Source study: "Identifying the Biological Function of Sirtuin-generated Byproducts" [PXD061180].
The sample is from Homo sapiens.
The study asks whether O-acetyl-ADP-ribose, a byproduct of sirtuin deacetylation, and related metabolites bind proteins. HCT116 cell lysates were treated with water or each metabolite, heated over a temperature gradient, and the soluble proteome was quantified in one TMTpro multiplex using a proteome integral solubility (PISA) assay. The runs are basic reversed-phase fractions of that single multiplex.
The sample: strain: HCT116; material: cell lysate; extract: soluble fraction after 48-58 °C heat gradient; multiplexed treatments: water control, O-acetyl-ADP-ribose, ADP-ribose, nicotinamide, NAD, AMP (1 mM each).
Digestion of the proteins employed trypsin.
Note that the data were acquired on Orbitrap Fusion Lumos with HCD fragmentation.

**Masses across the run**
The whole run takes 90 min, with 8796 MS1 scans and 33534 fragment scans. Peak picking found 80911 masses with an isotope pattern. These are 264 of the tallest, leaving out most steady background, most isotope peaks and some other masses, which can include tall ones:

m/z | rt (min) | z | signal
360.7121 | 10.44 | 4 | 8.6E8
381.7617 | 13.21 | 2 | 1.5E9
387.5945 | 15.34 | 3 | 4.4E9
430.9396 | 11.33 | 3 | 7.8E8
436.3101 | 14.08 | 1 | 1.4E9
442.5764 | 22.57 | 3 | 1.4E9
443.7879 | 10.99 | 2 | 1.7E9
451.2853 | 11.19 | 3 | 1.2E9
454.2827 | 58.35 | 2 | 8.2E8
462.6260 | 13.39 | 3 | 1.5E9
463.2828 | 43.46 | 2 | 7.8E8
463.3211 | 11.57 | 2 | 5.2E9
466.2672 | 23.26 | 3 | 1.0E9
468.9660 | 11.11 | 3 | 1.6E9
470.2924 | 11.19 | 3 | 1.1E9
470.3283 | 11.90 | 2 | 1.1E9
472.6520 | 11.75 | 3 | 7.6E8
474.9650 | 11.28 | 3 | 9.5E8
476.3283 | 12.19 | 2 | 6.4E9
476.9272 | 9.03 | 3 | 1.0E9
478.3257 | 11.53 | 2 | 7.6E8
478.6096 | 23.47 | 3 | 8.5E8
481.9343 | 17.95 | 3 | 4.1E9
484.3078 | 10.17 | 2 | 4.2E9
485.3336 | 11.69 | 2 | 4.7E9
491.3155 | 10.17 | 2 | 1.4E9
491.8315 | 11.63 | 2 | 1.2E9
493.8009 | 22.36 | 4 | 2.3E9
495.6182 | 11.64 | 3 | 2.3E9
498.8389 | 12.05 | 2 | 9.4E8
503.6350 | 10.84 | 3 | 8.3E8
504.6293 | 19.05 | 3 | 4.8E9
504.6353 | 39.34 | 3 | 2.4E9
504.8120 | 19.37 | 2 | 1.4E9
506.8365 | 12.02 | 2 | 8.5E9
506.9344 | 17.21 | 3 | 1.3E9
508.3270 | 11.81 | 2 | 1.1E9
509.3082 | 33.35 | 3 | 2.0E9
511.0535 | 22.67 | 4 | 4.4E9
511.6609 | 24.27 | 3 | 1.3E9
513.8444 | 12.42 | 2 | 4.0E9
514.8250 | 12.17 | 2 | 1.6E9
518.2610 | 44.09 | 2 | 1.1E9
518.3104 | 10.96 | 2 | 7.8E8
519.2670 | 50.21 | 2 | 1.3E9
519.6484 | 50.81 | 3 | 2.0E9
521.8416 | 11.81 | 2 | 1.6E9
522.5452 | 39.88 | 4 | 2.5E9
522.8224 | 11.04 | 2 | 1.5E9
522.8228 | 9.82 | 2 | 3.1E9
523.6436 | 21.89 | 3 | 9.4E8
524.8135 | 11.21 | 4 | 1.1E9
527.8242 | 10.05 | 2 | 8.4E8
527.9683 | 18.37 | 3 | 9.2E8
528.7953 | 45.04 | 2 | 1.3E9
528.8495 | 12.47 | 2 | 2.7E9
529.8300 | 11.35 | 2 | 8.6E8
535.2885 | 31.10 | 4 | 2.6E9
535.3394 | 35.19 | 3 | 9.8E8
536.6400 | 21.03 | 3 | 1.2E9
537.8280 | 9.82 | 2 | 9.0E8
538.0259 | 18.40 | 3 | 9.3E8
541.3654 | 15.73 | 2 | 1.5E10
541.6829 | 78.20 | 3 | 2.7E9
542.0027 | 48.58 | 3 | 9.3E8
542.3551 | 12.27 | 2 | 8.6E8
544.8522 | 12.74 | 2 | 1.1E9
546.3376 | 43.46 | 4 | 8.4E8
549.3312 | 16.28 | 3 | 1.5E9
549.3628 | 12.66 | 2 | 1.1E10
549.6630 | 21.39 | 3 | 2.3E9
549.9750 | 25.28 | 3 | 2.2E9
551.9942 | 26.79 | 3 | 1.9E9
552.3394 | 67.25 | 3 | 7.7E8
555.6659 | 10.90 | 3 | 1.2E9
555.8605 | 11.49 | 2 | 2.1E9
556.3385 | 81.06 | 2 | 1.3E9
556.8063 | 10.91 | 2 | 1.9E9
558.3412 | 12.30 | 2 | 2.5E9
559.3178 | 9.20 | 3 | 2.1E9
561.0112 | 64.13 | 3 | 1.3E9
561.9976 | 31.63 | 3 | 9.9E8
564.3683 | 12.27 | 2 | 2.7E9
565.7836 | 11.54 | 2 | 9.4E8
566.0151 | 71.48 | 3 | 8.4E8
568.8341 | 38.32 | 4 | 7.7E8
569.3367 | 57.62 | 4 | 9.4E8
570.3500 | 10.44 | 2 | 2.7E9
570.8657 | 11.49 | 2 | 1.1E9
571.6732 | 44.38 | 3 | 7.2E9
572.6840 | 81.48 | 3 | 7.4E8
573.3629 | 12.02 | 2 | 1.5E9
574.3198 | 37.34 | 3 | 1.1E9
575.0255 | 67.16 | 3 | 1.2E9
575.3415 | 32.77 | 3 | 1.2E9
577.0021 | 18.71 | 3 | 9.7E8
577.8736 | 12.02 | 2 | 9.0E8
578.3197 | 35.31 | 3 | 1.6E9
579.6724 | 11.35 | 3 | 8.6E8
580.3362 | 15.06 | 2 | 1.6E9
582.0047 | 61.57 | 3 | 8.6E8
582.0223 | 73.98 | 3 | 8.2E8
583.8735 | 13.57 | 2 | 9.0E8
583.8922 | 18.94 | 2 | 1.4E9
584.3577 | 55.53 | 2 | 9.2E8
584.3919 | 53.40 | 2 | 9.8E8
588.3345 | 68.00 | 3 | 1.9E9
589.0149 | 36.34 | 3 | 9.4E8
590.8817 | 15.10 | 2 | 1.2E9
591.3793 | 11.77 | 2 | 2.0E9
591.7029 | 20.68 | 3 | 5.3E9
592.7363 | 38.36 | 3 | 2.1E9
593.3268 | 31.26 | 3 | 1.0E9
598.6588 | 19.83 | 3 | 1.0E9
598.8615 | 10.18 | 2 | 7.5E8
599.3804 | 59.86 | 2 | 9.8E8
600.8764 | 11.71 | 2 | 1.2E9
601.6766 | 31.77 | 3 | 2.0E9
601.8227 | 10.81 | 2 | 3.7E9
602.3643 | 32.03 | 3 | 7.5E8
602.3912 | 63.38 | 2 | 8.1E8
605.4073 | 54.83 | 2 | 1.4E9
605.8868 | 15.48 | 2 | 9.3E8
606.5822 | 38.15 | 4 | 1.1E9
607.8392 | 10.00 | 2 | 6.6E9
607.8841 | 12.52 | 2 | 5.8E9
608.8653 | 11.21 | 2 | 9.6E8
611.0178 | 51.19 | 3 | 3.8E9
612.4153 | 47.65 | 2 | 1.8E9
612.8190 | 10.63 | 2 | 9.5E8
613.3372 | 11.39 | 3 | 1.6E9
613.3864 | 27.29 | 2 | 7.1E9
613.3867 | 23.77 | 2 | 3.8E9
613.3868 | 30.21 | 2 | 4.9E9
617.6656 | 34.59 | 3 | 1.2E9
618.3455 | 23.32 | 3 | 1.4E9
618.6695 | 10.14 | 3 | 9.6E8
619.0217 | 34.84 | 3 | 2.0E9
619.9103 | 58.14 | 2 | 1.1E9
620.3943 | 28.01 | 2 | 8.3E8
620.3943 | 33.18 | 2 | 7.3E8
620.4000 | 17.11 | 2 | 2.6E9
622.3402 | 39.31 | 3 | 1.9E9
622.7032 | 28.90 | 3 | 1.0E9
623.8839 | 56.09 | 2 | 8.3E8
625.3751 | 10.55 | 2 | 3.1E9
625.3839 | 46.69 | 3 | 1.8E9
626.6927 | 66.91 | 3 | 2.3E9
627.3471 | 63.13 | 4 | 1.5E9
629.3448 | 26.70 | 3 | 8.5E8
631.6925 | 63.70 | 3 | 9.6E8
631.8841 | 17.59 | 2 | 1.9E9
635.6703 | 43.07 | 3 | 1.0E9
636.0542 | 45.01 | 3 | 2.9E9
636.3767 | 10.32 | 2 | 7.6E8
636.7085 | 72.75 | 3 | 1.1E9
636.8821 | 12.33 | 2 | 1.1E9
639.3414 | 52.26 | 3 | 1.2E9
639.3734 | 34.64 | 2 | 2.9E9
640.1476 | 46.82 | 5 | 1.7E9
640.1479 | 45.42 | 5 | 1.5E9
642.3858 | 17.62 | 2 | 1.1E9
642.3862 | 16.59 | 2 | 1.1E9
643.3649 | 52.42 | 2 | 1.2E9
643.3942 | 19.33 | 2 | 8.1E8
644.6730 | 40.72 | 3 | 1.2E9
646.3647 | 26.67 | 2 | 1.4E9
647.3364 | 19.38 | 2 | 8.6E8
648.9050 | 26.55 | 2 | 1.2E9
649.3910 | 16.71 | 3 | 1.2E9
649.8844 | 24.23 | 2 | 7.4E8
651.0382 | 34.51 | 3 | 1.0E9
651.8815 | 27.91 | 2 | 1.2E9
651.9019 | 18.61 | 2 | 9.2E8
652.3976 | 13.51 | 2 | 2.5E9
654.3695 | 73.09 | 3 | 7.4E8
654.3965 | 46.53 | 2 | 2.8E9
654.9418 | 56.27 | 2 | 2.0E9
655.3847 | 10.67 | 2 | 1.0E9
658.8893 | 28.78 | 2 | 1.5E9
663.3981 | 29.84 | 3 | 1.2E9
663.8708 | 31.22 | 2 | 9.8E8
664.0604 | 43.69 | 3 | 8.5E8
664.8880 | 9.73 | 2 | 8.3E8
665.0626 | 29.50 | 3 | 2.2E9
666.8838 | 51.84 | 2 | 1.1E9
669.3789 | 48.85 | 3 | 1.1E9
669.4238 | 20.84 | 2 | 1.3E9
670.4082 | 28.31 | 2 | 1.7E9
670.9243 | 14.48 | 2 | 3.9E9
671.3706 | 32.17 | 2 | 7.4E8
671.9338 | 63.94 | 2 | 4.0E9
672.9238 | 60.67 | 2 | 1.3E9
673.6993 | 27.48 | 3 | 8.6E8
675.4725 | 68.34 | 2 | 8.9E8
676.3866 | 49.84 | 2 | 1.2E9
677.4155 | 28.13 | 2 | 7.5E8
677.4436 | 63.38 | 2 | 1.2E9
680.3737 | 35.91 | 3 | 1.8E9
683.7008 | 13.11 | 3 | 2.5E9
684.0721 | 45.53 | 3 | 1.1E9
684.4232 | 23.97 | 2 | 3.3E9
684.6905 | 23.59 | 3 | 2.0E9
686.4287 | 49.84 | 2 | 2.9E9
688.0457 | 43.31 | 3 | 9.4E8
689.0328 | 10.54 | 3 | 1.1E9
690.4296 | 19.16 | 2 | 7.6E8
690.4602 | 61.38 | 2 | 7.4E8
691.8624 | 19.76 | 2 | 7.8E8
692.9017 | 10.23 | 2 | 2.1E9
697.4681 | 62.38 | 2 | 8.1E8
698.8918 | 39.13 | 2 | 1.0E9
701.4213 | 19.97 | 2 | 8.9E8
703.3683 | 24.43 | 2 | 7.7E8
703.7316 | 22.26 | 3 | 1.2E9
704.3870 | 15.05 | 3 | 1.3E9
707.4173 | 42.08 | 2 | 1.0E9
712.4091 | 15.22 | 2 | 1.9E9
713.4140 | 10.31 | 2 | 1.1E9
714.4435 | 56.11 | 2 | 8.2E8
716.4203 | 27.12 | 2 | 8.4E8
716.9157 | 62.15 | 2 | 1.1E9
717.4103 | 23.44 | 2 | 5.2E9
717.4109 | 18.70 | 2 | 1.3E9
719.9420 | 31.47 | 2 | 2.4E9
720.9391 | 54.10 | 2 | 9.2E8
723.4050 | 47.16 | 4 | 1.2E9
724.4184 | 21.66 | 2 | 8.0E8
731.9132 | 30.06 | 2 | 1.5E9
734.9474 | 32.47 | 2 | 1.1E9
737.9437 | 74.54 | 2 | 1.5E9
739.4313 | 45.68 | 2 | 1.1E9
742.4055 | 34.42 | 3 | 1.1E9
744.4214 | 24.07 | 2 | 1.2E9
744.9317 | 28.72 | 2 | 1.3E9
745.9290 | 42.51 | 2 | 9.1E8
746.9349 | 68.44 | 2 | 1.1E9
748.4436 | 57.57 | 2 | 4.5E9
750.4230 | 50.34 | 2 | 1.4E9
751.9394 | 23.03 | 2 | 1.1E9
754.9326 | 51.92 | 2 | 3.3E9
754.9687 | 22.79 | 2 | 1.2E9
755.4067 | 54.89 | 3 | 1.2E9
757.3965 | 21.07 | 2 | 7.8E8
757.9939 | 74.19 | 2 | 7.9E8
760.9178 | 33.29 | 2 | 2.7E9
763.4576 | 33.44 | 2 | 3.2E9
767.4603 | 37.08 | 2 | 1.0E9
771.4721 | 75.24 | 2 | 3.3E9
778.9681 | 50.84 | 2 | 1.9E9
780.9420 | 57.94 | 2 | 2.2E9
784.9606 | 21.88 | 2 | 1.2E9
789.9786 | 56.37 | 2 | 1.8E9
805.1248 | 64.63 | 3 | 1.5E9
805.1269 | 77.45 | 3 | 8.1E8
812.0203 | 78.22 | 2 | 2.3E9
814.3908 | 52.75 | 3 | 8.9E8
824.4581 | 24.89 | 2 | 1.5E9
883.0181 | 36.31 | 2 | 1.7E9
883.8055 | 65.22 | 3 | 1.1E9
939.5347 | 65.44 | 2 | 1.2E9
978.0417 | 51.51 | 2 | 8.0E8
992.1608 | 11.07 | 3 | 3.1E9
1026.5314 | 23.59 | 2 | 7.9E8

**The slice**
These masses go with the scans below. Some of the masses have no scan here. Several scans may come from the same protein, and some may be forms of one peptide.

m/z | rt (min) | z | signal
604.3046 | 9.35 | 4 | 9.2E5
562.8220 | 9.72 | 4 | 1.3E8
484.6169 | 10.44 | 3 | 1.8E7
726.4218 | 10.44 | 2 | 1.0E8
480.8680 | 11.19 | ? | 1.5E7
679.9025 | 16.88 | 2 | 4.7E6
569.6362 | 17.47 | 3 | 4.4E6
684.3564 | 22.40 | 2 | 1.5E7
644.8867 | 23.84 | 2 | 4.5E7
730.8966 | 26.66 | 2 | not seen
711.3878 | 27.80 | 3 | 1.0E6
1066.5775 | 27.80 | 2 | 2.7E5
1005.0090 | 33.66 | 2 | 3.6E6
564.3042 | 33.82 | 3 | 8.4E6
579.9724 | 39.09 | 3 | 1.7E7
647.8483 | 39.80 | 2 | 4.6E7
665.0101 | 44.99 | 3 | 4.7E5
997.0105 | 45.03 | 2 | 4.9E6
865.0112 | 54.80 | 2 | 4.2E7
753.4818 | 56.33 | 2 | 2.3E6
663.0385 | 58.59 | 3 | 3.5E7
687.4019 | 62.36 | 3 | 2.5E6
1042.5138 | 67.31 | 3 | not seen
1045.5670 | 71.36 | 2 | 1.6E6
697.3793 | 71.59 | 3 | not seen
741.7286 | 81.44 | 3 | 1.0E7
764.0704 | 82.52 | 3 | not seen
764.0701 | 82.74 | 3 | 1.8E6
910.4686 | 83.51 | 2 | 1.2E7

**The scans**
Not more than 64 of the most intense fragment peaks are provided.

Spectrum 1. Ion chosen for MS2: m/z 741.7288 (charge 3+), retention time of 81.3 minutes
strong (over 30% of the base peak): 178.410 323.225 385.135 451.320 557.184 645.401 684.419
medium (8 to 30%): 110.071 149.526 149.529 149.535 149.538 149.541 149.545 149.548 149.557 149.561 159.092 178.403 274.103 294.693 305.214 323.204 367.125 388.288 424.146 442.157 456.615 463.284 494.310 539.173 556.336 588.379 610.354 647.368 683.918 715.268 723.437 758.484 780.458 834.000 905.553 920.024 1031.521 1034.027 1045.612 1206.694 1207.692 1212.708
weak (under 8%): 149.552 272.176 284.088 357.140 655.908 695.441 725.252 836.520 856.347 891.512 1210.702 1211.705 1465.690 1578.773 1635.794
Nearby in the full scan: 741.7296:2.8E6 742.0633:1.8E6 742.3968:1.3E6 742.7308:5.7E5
Fragment matches: y1+ +K[TMTpro] at 451.320, y2+ +H at 588.379, y2++ at 294.693, y3+ +G at 645.401, y3++ at 323.204, y4+ +L at 758.484, y5+ +F at 905.553, b11+ at 1465.690, b12+ +L at 1578.773, b13+ +G at 1635.794, y7-H2O+ at 1045.612, internal GDT at 274.103, immonium H at 110.071, immonium W at 159.092, tag ion at 305.214
Putative peptide: [TMTpro]-Q[Ammonia-loss]GDTGDWIGTFLGHK[TMTpro], 35%
Protein: Serine-threonine kinase receptor-associated protein (STRAP, Q9Y3F4), if the peptide is right

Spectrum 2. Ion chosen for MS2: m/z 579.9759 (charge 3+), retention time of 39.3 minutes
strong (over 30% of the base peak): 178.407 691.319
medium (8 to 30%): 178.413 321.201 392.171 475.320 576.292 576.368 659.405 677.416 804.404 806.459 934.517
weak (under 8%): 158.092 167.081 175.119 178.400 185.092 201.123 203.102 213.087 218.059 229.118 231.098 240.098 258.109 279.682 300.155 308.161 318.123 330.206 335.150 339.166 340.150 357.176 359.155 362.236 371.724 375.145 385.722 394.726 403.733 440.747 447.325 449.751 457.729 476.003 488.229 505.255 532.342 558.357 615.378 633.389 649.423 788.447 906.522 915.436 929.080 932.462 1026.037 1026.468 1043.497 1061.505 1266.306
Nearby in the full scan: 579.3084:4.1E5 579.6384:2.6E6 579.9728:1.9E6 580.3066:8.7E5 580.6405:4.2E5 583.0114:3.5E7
Fragment matches: y1+ +R at 175.119, y2+ +C[Carbamidomethyl] at 335.150, y3+ +G at 392.171, y4+ +L at 505.255, y5+ +A at 576.292, y6+ +D at 691.319, y7+ +L at 804.404, y8+ +Q at 932.462, y9+ +E at 1061.505, b1+ +[TMTpro]-G at 362.236, b2+ +I at 475.320, b3+ +T at 576.368, b4+ +T at 677.416, b5+ +E at 806.459, b6+ +Q at 934.517, y1-NH3+ at 158.092, y2-NH3+ at 318.123, y3-NH3+ at 375.145, y4-NH3+ at 488.229, y8-NH3+ at 915.436, y8-H2O++ at 457.729, y9-H2O+ at 1043.497, b3-H2O+ at 558.357, b4-H2O+ at 659.405, b5-H2O+ at 788.447, a2+ at 447.325, a4+ at 649.423, a6+ at 906.522, internal TT-H2O at 185.092, internal LD-CO at 201.123, internal TT at 203.102, internal TE-H2O at 213.087, internal GC[Carbamidomethyl] at 218.059, internal LD at 229.118, internal TE at 231.098, internal EQ-H2O at 240.098, internal EQ at 258.109, internal LDA at 300.155, internal QLD at 357.176, internal TEQ at 359.155
Putative peptide: [TMTpro]-GITTEQLDALGC[Carbamidomethyl]R, 99%
Protein: Queuine tRNA-ribosyltransferase catalytic subunit 1 (QTRT1, Q9BXR0)

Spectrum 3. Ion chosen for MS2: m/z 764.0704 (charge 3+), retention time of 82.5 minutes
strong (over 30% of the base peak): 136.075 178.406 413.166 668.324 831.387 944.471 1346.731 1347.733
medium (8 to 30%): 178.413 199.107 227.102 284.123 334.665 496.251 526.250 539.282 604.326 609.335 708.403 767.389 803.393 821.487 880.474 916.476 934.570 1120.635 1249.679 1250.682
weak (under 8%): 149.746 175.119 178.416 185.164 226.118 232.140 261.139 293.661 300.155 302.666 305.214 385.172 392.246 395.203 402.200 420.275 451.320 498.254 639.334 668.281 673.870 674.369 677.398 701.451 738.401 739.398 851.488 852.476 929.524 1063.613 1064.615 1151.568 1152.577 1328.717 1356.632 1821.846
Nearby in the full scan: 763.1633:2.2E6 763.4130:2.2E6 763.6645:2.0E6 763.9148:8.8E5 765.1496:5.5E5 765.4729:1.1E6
Fragment matches: y1+ +R at 175.119, y2+ +G at 232.140, y3+ +Y at 395.203, y4+ +T at 496.251, y5+ +I at 609.335, y6+ +V at 708.403, y7+ +L at 821.487, y8+ +I at 934.570, y9+ +E at 1063.613, y10+ +G at 1120.635, y11+ +E at 1249.679, y12+ +P at 1346.731, y12++ at 673.870, b1+ +[TMTpro]-S at 392.246, b2+ +M[Oxidation] at 539.282, b3+ +E at 668.324, b4+ +Y at 831.387, b5+ +I at 944.471, b9+ at 1356.632, y12-H2O+ at 1328.717, b3-CH4SO+ at 604.326, b4-CH4SO+ at 767.389, b5-CH4SO+ at 880.474, a4+ at 803.393, a5+ at 916.476, internal PE-CO at 199.107, internal PE at 227.102, internal PEG at 284.123, internal GEI at 300.155, internal PEGE at 413.166, internal PEGEI at 526.250, internal PEGEIL at 639.334, immonium Y at 136.075, tag ion at 305.214, y12++ isotope at 674.369, y11+ isotope at 1250.682, y12+ isotope at 1347.733
Putative peptide: [TMTpro]-SM[Oxidation]EYIPEGEILVITYGR, 99%
Protein: Serine-threonine kinase receptor-associated protein (STRAP, Q9Y3F4)

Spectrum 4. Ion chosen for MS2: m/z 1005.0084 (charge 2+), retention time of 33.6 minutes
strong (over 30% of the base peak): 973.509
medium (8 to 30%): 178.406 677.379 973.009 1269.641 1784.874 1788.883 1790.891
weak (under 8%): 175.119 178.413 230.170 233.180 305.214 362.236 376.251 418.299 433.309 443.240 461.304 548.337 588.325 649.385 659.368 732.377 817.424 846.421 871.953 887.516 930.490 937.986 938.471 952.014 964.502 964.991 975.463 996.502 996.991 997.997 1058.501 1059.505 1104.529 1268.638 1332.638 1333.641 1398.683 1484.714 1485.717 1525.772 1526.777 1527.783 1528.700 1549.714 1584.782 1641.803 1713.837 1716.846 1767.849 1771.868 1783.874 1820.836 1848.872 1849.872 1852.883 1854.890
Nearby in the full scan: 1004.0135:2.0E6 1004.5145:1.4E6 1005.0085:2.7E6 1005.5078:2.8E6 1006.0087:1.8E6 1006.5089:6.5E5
Fragment matches: y1+ +R at 175.119, y5+ at 588.325, y7+ +GS at 732.377, y8+ +N at 846.421, y9+ +E at 975.463, y12+ +PLM[Oxidation] at 1332.638, b1+ +[TMTpro]-G at 362.236, b2+ +V at 461.304, b3+ +S at 548.337, b4+ +E at 677.379, b6+ +PL at 887.516, y3-NH3+ at 443.240, y10-CH4SO+ at 1058.501, y12-CH4SO+ at 1268.638, y14-CH4SO+ at 1484.714, b4-H2O+ at 659.368, a2+ at 433.309, a4+ at 649.385, parent-CH4SO++ at 973.009, parent-NH3++ at 996.502, tag ion at 305.214
Putative peptide: [TMTpro]-GVSEPLM[Oxidation]ENGSGAWVR, 90%
Protein: Lysosomal alpha-mannosidase (MAN2B1, O00754)

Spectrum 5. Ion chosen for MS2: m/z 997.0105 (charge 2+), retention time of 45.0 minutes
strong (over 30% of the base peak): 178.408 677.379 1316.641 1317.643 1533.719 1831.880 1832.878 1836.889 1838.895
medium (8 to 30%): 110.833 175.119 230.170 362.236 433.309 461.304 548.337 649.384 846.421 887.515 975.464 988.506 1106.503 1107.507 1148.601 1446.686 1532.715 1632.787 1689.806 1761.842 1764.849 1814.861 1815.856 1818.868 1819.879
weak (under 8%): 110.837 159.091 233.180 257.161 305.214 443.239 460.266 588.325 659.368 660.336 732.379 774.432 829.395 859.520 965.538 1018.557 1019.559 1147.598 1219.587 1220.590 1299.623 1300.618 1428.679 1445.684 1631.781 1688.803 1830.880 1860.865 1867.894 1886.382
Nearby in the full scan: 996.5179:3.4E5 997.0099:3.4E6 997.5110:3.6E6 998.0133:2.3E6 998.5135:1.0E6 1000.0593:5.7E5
Against scan 4, the neutral mass is about 16.00 Da lighter. Recurring here: scan 4's b3+, b4+, b6+, y1+, y5+, y7+, y8+ and y9+. Shifted by that mass: scan 4's y12+ to 1316.641.
Fragment matches: y1+ +R at 175.119, y3+ +WV at 460.266, y5+ +GA at 588.325, y7+ +GS at 732.379, y8+ +N at 846.421, y9+ +E at 975.464, y10+ +M at 1106.503, y11+ +L at 1219.587, y12+ +P at 1316.641, y13+ +E at 1445.684, y14+ +S at 1532.715, y15+ +V at 1631.781, b1+ +[TMTpro]-G at 362.236, b2+ +V at 461.304, b3+ +S at 548.337, b4+ +E at 677.379, b5+ +P at 774.432, b6+ +L at 887.515, b7+ +M at 1018.557, b8+ +E at 1147.598, y2-NH3+ at 257.161, y3-NH3+ at 443.239, y8-NH3+ at 829.395, y12-NH3+ at 1299.623, b4-H2O+ at 659.368, a2+ at 433.309, a4+ at 649.384, a6+ at 859.520, immonium W at 159.091, tag ion at 305.214, b7+ isotope at 1019.559, y11+ isotope at 1220.590, y12-NH3+ isotope at 1300.618
Putative peptide: [TMTpro]-GVSEPLMENGSGAWVR, 99%
Protein: Lysosomal alpha-mannosidase (MAN2B1, O00754)

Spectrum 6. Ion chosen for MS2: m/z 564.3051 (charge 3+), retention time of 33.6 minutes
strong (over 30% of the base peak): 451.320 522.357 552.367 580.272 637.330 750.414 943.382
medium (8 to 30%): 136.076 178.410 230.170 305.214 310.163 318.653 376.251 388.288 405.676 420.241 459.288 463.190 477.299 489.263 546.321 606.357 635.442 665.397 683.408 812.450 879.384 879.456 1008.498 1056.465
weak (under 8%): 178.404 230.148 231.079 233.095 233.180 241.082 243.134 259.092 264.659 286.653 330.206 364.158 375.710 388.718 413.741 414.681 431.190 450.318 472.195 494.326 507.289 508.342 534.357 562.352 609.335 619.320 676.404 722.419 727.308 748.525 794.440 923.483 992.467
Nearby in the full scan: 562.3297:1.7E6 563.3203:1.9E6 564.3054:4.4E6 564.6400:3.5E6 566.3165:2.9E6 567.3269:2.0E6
Fragment matches: y1+ +K[TMTpro] at 451.320, y2+ +T at 552.367, y3+ +M at 683.408, y4+ +E at 812.450, b1+ +[TMTpro]-A at 376.251, b2+ +T at 477.299, b3+ +C[Carbamidomethyl] at 637.330, b4+ +L at 750.414, b5+ +E at 879.456, b6+ +E at 1008.498, y2-H2O+ at 534.357, y3-H2O+ at 665.397, y4-H2O+ at 794.440, y5-H2O+ at 923.483, b2-H2O+ at 459.288, b3-H2O+ at 619.320, a3+ at 609.335, a4+ at 722.419, internal MT at 233.095, internal EE-H2O at 241.082, internal LE at 243.134, internal EE at 259.092, tag ion at 305.214
Putative peptide: [TMTpro]-ATC[Carbamidomethyl]LEEMTK[TMTpro], 99%
Protein: Queuine tRNA-ribosyltransferase catalytic subunit 1 (QTRT1, Q9BXR0)

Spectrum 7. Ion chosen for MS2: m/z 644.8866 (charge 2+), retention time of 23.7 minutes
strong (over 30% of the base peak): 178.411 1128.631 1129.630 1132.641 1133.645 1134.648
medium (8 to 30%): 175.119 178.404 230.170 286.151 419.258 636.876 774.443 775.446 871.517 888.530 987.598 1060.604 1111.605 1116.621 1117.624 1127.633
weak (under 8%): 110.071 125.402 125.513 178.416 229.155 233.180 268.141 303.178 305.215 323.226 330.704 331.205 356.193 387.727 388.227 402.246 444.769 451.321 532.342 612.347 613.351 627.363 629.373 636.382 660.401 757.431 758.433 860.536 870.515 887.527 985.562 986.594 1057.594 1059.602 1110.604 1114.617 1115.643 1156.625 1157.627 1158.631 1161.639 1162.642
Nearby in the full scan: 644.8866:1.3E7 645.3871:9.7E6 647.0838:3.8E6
Fragment matches: y1+ +R at 175.119, y2+ +Q at 303.178, y3+ +V at 402.246, y5+ +NL at 629.373, y6+ +Q at 757.431, y7+ +I at 870.515, b1+ +[TMTpro]-N at 419.258, b2+ +I at 532.342, b3+ +Q at 660.401, b4+ +N at 774.443, b5+ +L at 887.527, b6+ +V at 986.594, y2-NH3+ at 286.151, y5-NH3+ at 612.347, tag ion at 305.215
Putative peptide: [TMTpro]-NIQNLVQR, 90%
Protein: Cytosolic iron-sulfur assembly component 3 (CIAO3, Q9H6Q4)

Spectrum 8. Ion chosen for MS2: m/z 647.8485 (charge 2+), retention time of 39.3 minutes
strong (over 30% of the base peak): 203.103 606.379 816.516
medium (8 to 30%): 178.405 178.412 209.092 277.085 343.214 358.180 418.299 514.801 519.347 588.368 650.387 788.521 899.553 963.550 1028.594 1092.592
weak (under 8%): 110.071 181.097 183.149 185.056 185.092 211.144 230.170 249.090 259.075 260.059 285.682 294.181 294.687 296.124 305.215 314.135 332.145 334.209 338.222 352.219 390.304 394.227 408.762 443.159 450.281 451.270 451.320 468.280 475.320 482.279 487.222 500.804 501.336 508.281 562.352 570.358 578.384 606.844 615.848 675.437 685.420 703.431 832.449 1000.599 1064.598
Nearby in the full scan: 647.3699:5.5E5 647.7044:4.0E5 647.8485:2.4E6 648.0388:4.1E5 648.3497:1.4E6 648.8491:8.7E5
Fragment matches: y2+ +PS at 203.103, y3+ +E at 332.145, b1+ +[TMTpro]-I at 418.299, b2+ +T at 519.347, b3+ +S at 606.379, b4+ +P at 703.431, b5+ +L at 816.516, b6+ +M[Oxidation] at 963.550, b7+ +E at 1092.592, y2-H2O+ at 185.092, y3-H2O+ at 314.135, b2-H2O+ at 501.336, b3-H2O+ at 588.368, b4-H2O+ at 685.420, b6-CH4SO+ at 899.553, b7-CH4SO+ at 1028.594, a1+ at 390.304, a3+ at 578.384, a4+ at 675.437, a5+ at 788.521, a7+ at 1064.598, parent-CH4SO++ at 615.848, internal PL-CO at 183.149, internal PL at 211.144, internal M[Oxidation]E-CO at 249.090, internal M[Oxidation]E-H2O at 259.075, internal M[Oxidation]E at 277.085, internal PLM[Oxidation] at 358.180, internal PLM[Oxidation]E at 487.222, tag ion at 305.215
Putative peptide: [TMTpro]-ITSPLM[Oxidation]EPS, 99%
Protein: Proteasome subunit alpha type-5 (PSMA5, P28066)

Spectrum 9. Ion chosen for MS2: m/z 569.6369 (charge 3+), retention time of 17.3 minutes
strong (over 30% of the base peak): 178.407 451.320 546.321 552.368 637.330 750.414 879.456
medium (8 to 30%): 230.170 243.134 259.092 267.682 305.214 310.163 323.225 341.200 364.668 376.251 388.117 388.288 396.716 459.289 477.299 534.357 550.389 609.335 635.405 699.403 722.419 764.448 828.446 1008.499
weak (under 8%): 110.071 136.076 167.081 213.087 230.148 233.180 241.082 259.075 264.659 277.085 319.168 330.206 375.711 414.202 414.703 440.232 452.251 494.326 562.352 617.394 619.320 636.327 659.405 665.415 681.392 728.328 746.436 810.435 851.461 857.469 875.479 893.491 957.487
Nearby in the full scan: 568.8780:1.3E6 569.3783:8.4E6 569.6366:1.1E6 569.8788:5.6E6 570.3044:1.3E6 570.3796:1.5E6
Compared with scan 6, the neutral mass is about 16.00 Da heavier. Shared peaks include that scan's b1+, b2+, b3+, b4+, b5+, b6+, y1+ and y2+. Moved by the same mass: that scan's y3+ to 699.403, y4+ to 828.446.
Fragment matches: y1+ +K[TMTpro] at 451.320, y2+ +T at 552.368, y3+ +M[Oxidation] at 699.403, y4+ +E at 828.446, y5+ +E at 957.487, b1+ +[TMTpro]-A at 376.251, b2+ +T at 477.299, b3+ +C[Carbamidomethyl] at 637.330, b4+ +L at 750.414, b5+ +E at 879.456, b6+ +E at 1008.499, y2-H2O+ at 534.357, y2-H2O++ at 267.682, y3-CH4SO+ at 635.405, y3-H2O+ at 681.392, y3-H2O++ at 341.200, y4-CH4SO+ at 764.448, y4-H2O+ at 810.435, y5-CH4SO+ at 893.491, b2-H2O+ at 459.289, b3-H2O+ at 619.320, a3+ at 609.335, a4+ at 722.419, a5+ at 851.461, internal EE-H2O at 241.082, internal LE at 243.134, internal EM[Oxidation]-H2O at 259.075, internal EE at 259.092, internal EM[Oxidation] at 277.085, tag ion at 305.214
Putative peptide: [TMTpro]-ATC[Carbamidomethyl]LEEM[Oxidation]TK[TMTpro], 99%
Protein: Queuine tRNA-ribosyltransferase catalytic subunit 1 (QTRT1, Q9BXR0)

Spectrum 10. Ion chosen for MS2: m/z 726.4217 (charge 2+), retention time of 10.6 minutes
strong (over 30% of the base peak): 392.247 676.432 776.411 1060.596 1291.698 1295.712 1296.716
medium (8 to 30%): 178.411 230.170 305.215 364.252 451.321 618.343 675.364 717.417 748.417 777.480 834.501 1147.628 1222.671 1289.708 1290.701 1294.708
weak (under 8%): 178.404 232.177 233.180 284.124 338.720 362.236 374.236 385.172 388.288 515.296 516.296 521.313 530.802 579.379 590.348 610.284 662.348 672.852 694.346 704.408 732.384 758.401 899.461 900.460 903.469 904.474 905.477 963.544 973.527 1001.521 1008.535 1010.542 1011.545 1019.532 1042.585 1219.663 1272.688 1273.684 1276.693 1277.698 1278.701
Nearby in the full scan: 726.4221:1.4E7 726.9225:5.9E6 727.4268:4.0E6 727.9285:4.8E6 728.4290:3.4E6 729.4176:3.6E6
Fragment matches: y1+ +K[TMTpro] at 451.321, y2+ +Q at 579.379, y3+ +P at 676.432, y4+ +T at 777.480, y5+ +G at 834.501, y6+ +E at 963.544, y7+ +P at 1060.596, y7++ at 530.802, b1+ +[TMTpro]-S at 392.247, b3+ +PE at 618.343, b4+ +G at 675.364, b5+ +T at 776.411, b7+ +PQ at 1001.521, y7-H2O+ at 1042.585, b5-H2O+ at 758.401, a1+ at 364.252, a3+ at 590.348, a5+ at 748.417, a7+ at 973.527, parent-H2O++ at 717.417, internal PEG at 284.124, internal PEGT at 385.172, internal PEGTPQ at 610.284, tag ion at 305.215
Putative peptide: [TMTpro]-SPEGTPQK[TMTpro], 99%
Protein: Zinc finger C3HC-type protein 1 (ZC3HC1, Q86WB0)

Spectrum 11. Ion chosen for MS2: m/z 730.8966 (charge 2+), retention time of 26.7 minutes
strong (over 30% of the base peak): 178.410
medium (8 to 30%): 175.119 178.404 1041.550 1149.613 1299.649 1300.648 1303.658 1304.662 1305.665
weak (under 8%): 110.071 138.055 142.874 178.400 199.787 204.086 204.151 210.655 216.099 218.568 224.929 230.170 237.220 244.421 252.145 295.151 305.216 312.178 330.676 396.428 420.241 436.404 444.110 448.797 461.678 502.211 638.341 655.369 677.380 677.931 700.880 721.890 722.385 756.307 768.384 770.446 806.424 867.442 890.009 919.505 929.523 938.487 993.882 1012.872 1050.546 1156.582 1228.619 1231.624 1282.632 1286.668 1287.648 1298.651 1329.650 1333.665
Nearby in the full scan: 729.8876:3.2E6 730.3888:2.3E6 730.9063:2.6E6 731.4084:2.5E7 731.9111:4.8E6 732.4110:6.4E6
Fragment matches: y1+ +R at 175.119, y2+ +H at 312.178, y5+ +LMV at 655.369, y9+ at 1041.550, b1+ +[TMTpro]-D at 420.241, b4+ +GSL at 677.380, b5+ +E at 806.424, b6+ +L at 919.505, b7+ +M at 1050.546, b8+ +V at 1149.613, b9+ +H at 1286.668, y2-NH3+ at 295.151, y5-NH3+ at 638.341, parent-H2O++ at 721.890, parent-NH3++ at 722.385, immonium H at 110.071, tag ion at 305.216
Putative peptide: [TMTpro]-DGSLELMVHR, 99%
Protein: Lysosomal alpha-mannosidase (MAN2B1, O00754)

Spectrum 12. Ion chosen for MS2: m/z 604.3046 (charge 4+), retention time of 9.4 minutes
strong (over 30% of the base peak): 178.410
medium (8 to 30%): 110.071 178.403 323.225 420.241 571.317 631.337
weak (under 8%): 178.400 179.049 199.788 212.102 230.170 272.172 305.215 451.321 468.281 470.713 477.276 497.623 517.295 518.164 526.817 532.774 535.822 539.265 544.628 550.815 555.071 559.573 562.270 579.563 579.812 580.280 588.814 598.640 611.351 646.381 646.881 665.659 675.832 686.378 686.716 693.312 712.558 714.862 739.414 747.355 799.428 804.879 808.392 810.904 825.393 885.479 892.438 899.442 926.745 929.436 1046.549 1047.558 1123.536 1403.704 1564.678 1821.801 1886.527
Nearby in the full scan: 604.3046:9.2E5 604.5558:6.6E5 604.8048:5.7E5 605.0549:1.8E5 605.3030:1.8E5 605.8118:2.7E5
Fragment matches: y1+ +K[TMTpro] at 451.321, y2+ +C[Carbamidomethyl] at 611.351, y3+ +Q at 739.414, y4+ +C[Carbamidomethyl] at 899.442, y6+ +SH at 1123.536, y6++ at 562.270, y8++ +QV at 675.832, y10++ +HQ at 808.392, y10+++ at 539.265, y12++ +PA at 892.438, y14+++ +PN at 665.659, b1+ +[TMTpro]-D at 420.241, b2+ +P at 517.295, b3+ +N at 631.337, b5+ +PA at 799.428, b7++ +HQ at 532.774, immonium H at 110.071, tag ion at 305.215
Putative peptide: [TMTpro]-DPNPAHQQVSHC[Carbamidomethyl]QC[Carbamidomethyl]K[TMTpro], 99%
Protein: Protein tyrosine phosphatase domain-containing protein 1 (PTPDC1, A2A3K4)

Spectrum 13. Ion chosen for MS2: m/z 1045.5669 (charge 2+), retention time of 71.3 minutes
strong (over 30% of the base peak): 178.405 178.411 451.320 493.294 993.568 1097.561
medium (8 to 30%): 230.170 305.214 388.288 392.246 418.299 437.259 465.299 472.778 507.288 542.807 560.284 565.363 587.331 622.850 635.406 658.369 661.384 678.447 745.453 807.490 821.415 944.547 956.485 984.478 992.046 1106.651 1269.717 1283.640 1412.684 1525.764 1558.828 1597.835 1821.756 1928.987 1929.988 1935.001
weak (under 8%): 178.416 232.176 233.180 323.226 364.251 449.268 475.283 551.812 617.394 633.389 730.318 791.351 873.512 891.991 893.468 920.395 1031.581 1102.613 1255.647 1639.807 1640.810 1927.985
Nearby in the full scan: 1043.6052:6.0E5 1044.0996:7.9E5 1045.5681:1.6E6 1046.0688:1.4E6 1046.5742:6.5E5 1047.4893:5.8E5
Fragment matches: y1+ +K[TMTpro] at 451.320, y2+ +N at 565.363, y3+ +L at 678.447, y4+ +E at 807.490, y5+ +W at 993.568, y6+ +L at 1106.651, y7+ +Y at 1269.717, y10+ +PAC[Carbamidomethyl] at 1597.835, b1+ +[TMTpro]-S at 392.246, b2+ +T at 493.294, b4+ +PA at 661.384, b5+ +C[Carbamidomethyl] at 821.415, b6+ +Y at 984.478, b7+ +L at 1097.561, b8+ +W at 1283.640, b9+ +E at 1412.684, b10+ +L at 1525.764, b11+ +N at 1639.807, b2-H2O+ at 475.283, a1+ at 364.251, a2+ at 465.299, a4+ at 633.389, a6+ at 956.485, a8+ at 1255.647, internal PAC[Carbamidomethyl]YLW at 791.351, tag ion at 305.214, b11+ isotope at 1640.810
Putative peptide: [TMTpro]-STPAC[Carbamidomethyl]YLWELNK[TMTpro], 99%
Protein: Lysosomal alpha-mannosidase (MAN2B1, O00754)

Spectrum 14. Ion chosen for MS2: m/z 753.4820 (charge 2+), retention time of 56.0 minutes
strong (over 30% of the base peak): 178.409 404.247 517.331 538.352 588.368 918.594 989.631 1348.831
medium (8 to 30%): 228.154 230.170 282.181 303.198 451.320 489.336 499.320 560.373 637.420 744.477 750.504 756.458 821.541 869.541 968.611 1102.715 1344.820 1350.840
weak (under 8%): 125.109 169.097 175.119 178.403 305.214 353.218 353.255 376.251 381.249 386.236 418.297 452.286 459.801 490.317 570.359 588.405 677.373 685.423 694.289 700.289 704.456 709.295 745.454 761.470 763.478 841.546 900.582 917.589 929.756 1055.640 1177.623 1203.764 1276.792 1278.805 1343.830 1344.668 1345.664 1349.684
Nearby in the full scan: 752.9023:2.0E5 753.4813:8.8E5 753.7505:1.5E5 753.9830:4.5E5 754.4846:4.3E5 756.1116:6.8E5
Fragment matches: nothing assigned
Putative peptide: not identified

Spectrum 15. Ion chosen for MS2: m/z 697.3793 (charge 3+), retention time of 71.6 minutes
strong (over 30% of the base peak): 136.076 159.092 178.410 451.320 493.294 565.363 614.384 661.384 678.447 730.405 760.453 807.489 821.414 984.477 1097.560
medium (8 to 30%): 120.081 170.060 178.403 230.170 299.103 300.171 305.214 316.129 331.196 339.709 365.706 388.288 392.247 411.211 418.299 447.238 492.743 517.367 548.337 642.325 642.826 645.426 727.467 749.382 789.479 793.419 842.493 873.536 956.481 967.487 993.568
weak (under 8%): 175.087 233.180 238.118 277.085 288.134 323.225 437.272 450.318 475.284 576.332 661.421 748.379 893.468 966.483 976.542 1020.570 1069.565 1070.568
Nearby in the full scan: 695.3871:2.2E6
Same neutral mass as scan 13, at another charge and at about the same time. Shared peaks include that scan's b5+, b6+, b7+, y1+, y2+, y3+, y4+ and y5+.
Fragment matches: y1+ +K[TMTpro] at 451.320, y2+ +N at 565.363, y3+ +L at 678.447, y4+ +E at 807.489, y5+ +W at 993.568, b1+ +[TMTpro]-S at 392.247, b2+ +T at 493.294, b4+ +PA at 661.384, b5+ +C[Carbamidomethyl] at 821.414, b6+ +Y at 984.477, b7+ +L at 1097.560, y2-NH3+ at 548.337, y3-NH3+ at 661.421, y4-H2O+ at 789.479, y5-NH3+ at 976.542, b2-H2O+ at 475.284, a5+ at 793.419, a6+ at 956.481, a7+ at 1069.565, internal WE-CO at 288.134, internal LW at 300.171, internal WE at 316.129, immonium Y at 136.076, immonium W at 159.092, tag ion at 305.214, a7+ isotope at 1070.568
Putative peptide: [TMTpro]-STPAC[Carbamidomethyl]YLWELNK[TMTpro], 99%
Protein: Lysosomal alpha-mannosidase (MAN2B1, O00754)

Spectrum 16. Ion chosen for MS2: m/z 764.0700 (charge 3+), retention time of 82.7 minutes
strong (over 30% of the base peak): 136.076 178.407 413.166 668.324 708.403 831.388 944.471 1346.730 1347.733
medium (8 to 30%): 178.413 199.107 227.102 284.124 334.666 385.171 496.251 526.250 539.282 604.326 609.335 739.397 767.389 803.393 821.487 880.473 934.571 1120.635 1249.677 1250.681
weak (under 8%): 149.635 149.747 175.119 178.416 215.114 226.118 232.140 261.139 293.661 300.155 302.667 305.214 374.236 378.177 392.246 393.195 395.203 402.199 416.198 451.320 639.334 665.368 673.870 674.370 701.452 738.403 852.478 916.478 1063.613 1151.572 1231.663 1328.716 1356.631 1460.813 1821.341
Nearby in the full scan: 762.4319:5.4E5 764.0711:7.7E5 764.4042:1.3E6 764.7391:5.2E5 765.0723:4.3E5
The same precursor as scan 3 and at about the same time. The peaks in common include that scan's y6+, y7+, y8+, y9+, y10+, y11+, y12+ and y12++.
Fragment matches: y1+ +R at 175.119, y2+ +G at 232.140, y3+ +Y at 395.203, y4+ +T at 496.251, y5+ +I at 609.335, y6+ +V at 708.403, y7+ +L at 821.487, y8+ +I at 934.571, y9+ +E at 1063.613, y10+ +G at 1120.635, y11+ +E at 1249.677, y12+ +P at 1346.730, y12++ at 673.870, b1+ +[TMTpro]-S at 392.246, b2+ +M[Oxidation] at 539.282, b3+ +E at 668.324, b4+ +Y at 831.388, b5+ +I at 944.471, b9+ at 1356.631, y2-NH3+ at 215.114, y3-NH3+ at 378.177, y11-H2O+ at 1231.663, y12-H2O+ at 1328.716, b3-CH4SO+ at 604.326, b4-CH4SO+ at 767.389, b5-CH4SO+ at 880.473, a4+ at 803.393, a5+ at 916.478, internal PE-CO at 199.107, internal PE at 227.102, internal PEG at 284.124, internal GEI at 300.155, internal PEGE at 413.166, internal PEGEI at 526.250, internal PEGEIL at 639.334, immonium Y at 136.076, tag ion at 305.214, y12++ isotope at 674.370, y11+ isotope at 1250.681, y12+ isotope at 1347.733
Putative peptide: [TMTpro]-SM[Oxidation]EYIPEGEILVITYGR, 99%
Protein: Serine-threonine kinase receptor-associated protein (STRAP, Q9Y3F4)

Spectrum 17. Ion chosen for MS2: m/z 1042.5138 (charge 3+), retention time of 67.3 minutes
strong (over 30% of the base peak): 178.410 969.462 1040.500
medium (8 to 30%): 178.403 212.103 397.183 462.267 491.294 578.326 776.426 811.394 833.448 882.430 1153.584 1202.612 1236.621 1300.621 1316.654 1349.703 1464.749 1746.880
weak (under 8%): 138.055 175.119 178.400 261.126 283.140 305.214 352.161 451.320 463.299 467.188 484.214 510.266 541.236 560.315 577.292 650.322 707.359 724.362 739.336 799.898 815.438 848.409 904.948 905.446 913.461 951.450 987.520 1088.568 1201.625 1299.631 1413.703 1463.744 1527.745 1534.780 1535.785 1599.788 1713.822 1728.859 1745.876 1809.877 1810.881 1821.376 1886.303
Fragment matches: y1+ +R at 175.119, y4+ +STV at 462.267, y5+ +D at 577.292, y6+ +F at 724.362, y7+ +S at 811.394, y8+ +A at 882.430, y9+ +S at 969.462, y10+ +A at 1040.500, y11+ +L at 1153.584, y12+ +M[Oxidation] at 1300.621, y13++ +L at 707.359, y15++ +AN at 799.898, y17+ +PN at 1809.877, y17++ at 905.446, b1+ +[TMTpro]-W at 491.294, b2+ +S at 578.326, b4+ +PT at 776.426, b5+ +G at 833.448, b7+ +PG at 987.520, b8+ +T at 1088.568, b9+ +N at 1202.612, b10+ +N at 1316.654, b11+ +P at 1413.703, b12+ +N at 1527.745, y9-H2O+ at 951.450, y12-CH4SO+ at 1236.621, y13-CH4SO+ at 1349.703, y14-CH4SO+ at 1463.744, y15-CH4SO+ at 1534.780, y16-NH3++ at 848.409, y17-CH4SO+ at 1745.876, b2-H2O+ at 560.315, b5-H2O+ at 815.438, b10-NH3+ at 1299.631, a1+ at 463.299, internal NP at 212.103, internal LM[Oxidation] at 261.126, internal PNA at 283.140, internal NPNA at 397.183, internal PGTNN at 484.214, internal PNANL at 510.266, tag ion at 305.214, y14-CH4SO+ isotope at 1464.749, y15-CH4SO+ isotope at 1535.785, y17-CH4SO+ isotope at 1746.880, y17+ isotope at 1810.881
Putative peptide: [TMTpro]-WSPTGPGTNNPNANLM[Oxidation]LASASFDSTVR, 99%
Protein: F-box-like/WD repeat-containing protein TBL1XR1 (TBL1XR1, Q9BZK7)

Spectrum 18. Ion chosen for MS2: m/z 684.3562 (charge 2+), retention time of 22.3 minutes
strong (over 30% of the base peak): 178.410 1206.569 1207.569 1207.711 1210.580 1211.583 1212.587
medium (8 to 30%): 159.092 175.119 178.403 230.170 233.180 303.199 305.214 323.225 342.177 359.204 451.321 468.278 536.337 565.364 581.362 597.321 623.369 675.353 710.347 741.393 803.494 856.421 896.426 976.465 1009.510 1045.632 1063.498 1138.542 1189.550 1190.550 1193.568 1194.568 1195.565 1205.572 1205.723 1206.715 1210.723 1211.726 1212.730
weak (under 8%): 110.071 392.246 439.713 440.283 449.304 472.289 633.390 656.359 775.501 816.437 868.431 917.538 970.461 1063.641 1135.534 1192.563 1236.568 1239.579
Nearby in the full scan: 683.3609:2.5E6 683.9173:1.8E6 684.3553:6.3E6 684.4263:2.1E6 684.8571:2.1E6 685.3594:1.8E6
Fragment matches: y1+ +R at 175.119, y3+ +PS at 359.204, y4+ +L at 472.289, y7+ +GTW at 816.437, y8+ +C[Carbamidomethyl] at 976.465, b1+ +[TMTpro]-S at 392.246, b4+ +C[Carbamidomethyl]GT at 710.347, b5+ +W at 896.426, b6+ +L at 1009.510, y3-NH3+ at 342.177, a5+ at 868.431, parent-H2O++ at 675.353, immonium W at 159.092, tag ion at 305.214
Putative peptide: [TMTpro]-SC[Carbamidomethyl]GTWLPSR, 85%
Protein: L-aminoadipate-semialdehyde dehydrogenase-phosphopantetheinyl transferase (AASDHPPT, Q9NRN7)

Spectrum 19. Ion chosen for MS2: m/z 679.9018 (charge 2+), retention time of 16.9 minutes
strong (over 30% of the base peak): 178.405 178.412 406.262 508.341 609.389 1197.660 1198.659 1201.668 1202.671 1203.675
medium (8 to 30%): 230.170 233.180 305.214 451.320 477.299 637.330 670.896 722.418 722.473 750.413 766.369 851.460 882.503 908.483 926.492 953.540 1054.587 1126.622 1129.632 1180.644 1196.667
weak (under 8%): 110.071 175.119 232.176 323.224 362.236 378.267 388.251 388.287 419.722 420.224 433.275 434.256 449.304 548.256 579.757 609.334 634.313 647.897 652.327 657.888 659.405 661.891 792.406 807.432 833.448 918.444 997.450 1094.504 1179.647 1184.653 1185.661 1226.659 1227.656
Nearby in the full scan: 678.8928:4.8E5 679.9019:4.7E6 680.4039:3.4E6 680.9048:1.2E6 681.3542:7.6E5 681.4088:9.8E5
Fragment matches: y1+ +K[TMTpro] at 451.320, y2+ +G at 508.341, y3+ +T at 609.389, y4+ +L at 722.473, y5+ +C[Carbamidomethyl] at 882.503, y6+ +A at 953.540, b1+ +[TMTpro]-T at 406.262, b2+ +A at 477.299, b3+ +C[Carbamidomethyl] at 637.330, b4+ +L at 750.413, b5+ +T at 851.460, b6+ +G at 908.483, b5-H2O+ at 833.448, a1+ at 378.267, a2+ at 449.304, a3+ at 609.334, a4+ at 722.418, parent-H2O++ at 670.896, tag ion at 305.214
Putative peptide: [TMTpro]-TAC[Carbamidomethyl]LTGK[TMTpro], 99%
Protein: Amidophosphoribosyltransferase (PPAT, Q06203)

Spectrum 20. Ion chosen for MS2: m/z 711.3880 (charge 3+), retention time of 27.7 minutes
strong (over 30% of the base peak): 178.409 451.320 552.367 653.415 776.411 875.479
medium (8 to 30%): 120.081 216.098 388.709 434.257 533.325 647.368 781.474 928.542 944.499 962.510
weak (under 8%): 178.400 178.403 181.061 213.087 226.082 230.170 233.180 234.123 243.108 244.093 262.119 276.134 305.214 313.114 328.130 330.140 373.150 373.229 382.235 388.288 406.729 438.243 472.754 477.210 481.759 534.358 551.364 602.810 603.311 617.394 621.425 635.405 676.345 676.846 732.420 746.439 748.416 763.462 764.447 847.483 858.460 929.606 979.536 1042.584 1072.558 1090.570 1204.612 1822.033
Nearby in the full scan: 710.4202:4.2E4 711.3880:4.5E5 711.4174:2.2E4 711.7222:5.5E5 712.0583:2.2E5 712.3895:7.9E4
Fragment matches: y1+ +K[TMTpro] at 451.320, y2+ +T at 552.367, y3+ +T at 653.415, y4+ +Q at 781.474, y5+ +F at 928.542, y6+ +N at 1042.584, b1+ +[TMTpro]-E at 434.257, b2+ +V at 533.325, b3+ +N at 647.368, b4+ +E at 776.411, b5+ +V at 875.479, b6+ +S at 962.510, b7+ +Q at 1090.570, b8+ +N at 1204.612, y2-H2O+ at 534.358, y3-H2O+ at 635.405, y4-H2O+ at 763.462, y4-NH3+ at 764.447, y4-H2O++ at 382.235, b5-NH3+ at 858.460, b6-H2O+ at 944.499, b7-H2O+ at 1072.558, a4+ at 748.416, a5+ at 847.483, internal SQ at 216.098, internal NE-H2O at 226.082, internal NF-CO at 234.123, internal QN at 243.108, internal NE at 244.093, internal NF at 262.119, internal FQ at 276.134, internal SQN at 330.140, internal SQNF at 477.210, immonium F at 120.081, tag ion at 305.214
Putative peptide: [TMTpro]-EVNEVSQNFQTTK[TMTpro], 99%
Protein: Protein Niban 1 (NIBAN1, Q9BZQ8)

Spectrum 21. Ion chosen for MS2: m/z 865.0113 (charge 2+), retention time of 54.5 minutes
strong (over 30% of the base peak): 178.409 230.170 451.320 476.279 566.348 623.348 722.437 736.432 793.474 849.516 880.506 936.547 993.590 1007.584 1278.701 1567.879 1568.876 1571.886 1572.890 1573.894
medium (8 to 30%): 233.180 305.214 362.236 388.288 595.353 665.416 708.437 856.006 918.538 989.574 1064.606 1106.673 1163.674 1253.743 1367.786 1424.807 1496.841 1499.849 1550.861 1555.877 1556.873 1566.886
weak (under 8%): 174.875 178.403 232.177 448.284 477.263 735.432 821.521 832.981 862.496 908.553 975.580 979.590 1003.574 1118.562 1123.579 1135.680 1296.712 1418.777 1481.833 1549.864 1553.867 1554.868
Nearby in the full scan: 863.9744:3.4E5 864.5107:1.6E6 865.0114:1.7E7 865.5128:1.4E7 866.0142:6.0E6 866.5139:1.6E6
Fragment matches: y1+ +K[TMTpro] at 451.320, y2+ +D at 566.348, y3+ +V at 665.416, y4+ +G at 722.437, y5+ +A at 793.474, y6+ +S at 880.506, y7+ +L at 993.590, y8+ +I at 1106.673, y9+ +F at 1253.743, y10+ +N at 1367.786, b1+ +[TMTpro]-G at 362.236, b2+ +N at 476.279, b3+ +F at 623.348, b4+ +I at 736.432, b5+ +L at 849.516, b6+ +S at 936.547, b7+ +A at 1007.584, b8+ +G at 1064.606, b9+ +V at 1163.674, b10+ +D at 1278.701, y6-H2O+ at 862.496, y7-H2O+ at 975.580, b6-H2O+ at 918.538, b7-H2O+ at 989.574, a2+ at 448.284, a3+ at 595.353, a4+ at 708.437, a5+ at 821.521, a6+ at 908.553, a7+ at 979.590, a9+ at 1135.680, parent-H2O++ at 856.006, tag ion at 305.214
Putative peptide: [TMTpro]-GNFILSAGVDK[TMTpro], 99%
Protein: F-box-like/WD repeat-containing protein TBL1XR1 (TBL1XR1, Q9BZK7)

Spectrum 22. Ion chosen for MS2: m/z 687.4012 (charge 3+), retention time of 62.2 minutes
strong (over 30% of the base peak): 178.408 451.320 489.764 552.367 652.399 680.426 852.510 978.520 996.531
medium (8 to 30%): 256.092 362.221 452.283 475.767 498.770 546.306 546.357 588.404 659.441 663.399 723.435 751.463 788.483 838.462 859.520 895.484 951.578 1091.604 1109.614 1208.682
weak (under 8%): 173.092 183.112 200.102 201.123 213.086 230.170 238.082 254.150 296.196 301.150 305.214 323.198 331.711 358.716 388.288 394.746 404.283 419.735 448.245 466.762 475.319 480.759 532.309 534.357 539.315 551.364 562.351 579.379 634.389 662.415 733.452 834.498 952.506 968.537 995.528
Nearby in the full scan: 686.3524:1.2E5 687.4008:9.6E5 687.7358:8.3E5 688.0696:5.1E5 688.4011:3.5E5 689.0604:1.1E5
Fragment matches: y1+ +K[TMTpro] at 451.320, y2+ +T at 552.367, y3+ +Q at 680.426, y4+ +A at 751.463, y5+ +T at 852.510, y6+ +V at 951.578, b1+ +[TMTpro]-F at 452.283, b2+ +S at 539.315, b3+ +L at 652.399, b4+ +A at 723.435, b5+ +D at 838.462, b6+ +G at 895.484, b7+ +T at 996.531, b8+ +I at 1109.614, b9+ +V at 1208.682, y2-H2O+ at 534.357, y3-H2O+ at 662.415, y3-NH3+ at 663.399, y3-H2O++ at 331.711, y4-H2O+ at 733.452, y5-H2O+ at 834.498, b3-H2O+ at 634.389, b7-H2O+ at 978.520, b8-H2O+ at 1091.604, a7+ at 968.537, internal TA at 173.092, internal SL-H2O at 183.112, internal AQ at 200.102, internal SL at 201.123, internal TAQ at 301.150, tag ion at 305.214
Putative peptide: [TMTpro]-FSLADGTIVTAQTK[TMTpro], 99%
Protein: Nuclear receptor coactivator 3 (NCOA3, Q9Y6Q9)

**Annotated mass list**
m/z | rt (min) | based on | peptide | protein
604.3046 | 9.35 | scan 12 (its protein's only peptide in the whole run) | [TMTpro]-DPNPAHQQVSHC[Carbamidomethyl]QC[Carbamidomethyl]K[TMTpro] | PTPDC1 (rests on one peptide)
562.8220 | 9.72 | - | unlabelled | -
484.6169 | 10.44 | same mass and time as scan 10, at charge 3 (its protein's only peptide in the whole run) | [TMTpro]-SPEGTPQK[TMTpro] | ZC3HC1 (rests on one peptide)
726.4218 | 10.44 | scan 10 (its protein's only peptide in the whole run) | [TMTpro]-SPEGTPQK[TMTpro] | ZC3HC1 (rests on one peptide)
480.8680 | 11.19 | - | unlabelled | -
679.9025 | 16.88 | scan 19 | [TMTpro]-TAC[Carbamidomethyl]LTGK[TMTpro] | PPAT
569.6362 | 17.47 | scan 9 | [TMTpro]-ATC[Carbamidomethyl]LEEM[Oxidation]TK[TMTpro] | QTRT1
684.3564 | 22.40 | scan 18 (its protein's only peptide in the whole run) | [TMTpro]-SC[Carbamidomethyl]GTWLPSR | AASDHPPT (rests on one peptide)
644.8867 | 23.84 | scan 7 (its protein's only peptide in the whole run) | [TMTpro]-NIQNLVQR | CIAO3 (rests on one peptide)
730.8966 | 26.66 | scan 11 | [TMTpro]-DGSLELMVHR | MAN2B1
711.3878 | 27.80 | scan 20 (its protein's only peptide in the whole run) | [TMTpro]-EVNEVSQNFQTTK[TMTpro] | NIBAN1 (rests on one peptide)
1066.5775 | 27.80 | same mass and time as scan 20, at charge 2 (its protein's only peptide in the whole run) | [TMTpro]-EVNEVSQNFQTTK[TMTpro] | NIBAN1 (rests on one peptide)
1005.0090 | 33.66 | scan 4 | [TMTpro]-GVSEPLM[Oxidation]ENGSGAWVR | MAN2B1
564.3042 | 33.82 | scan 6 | [TMTpro]-ATC[Carbamidomethyl]LEEMTK[TMTpro] | QTRT1
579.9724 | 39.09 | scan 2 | [TMTpro]-GITTEQLDALGC[Carbamidomethyl]R | QTRT1
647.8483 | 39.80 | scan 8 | [TMTpro]-ITSPLM[Oxidation]EPS | PSMA5
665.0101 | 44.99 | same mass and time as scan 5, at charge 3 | [TMTpro]-GVSEPLMENGSGAWVR | MAN2B1
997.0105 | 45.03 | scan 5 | [TMTpro]-GVSEPLMENGSGAWVR | MAN2B1
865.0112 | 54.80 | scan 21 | [TMTpro]-GNFILSAGVDK[TMTpro] | TBL1XR1
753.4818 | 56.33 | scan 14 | unlabelled | -
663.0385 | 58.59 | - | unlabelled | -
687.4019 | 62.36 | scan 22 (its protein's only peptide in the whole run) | [TMTpro]-FSLADGTIVTAQTK[TMTpro] | NCOA3 (rests on one peptide)
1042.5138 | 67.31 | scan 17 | [TMTpro]-WSPTGPGTNNPNANLM[Oxidation]LASASFDSTVR | TBL1XR1
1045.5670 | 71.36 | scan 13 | [TMTpro]-STPAC[Carbamidomethyl]YLWELNK[TMTpro] | MAN2B1
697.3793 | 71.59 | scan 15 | [TMTpro]-STPAC[Carbamidomethyl]YLWELNK[TMTpro] | MAN2B1
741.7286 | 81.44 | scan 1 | [TMTpro]-Q[Ammonia-loss]GDTGDWIGTFLGHK[TMTpro] (only a guess) | STRAP, if the peptide is right
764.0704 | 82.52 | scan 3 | [TMTpro]-SM[Oxidation]EYIPEGEILVITYGR | STRAP
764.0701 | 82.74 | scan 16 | [TMTpro]-SM[Oxidation]EYIPEGEILVITYGR | STRAP
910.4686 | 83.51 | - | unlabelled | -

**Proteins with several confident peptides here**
- Scans 2, 6 and 9: 2 peptides of Queuine tRNA-ribosyltransferase catalytic subunit 1 (QTRT1, Q9BXR0). These scans cover residues 56-68 and 211-219 of its 403 residues.
- Scans 4, 5, 11, 13 and 15: 3 peptides of Lysosomal alpha-mannosidase (MAN2B1, O00754). These scans cover residues 354-365, 806-815 and 824-839 of its 1011 residues.
- Scans 17 and 21: 2 peptides of F-box-like/WD repeat-containing protein TBL1XR1 (TBL1XR1, Q9BZK7). These scans cover residues 278-288 and 399-425 of its 514 residues.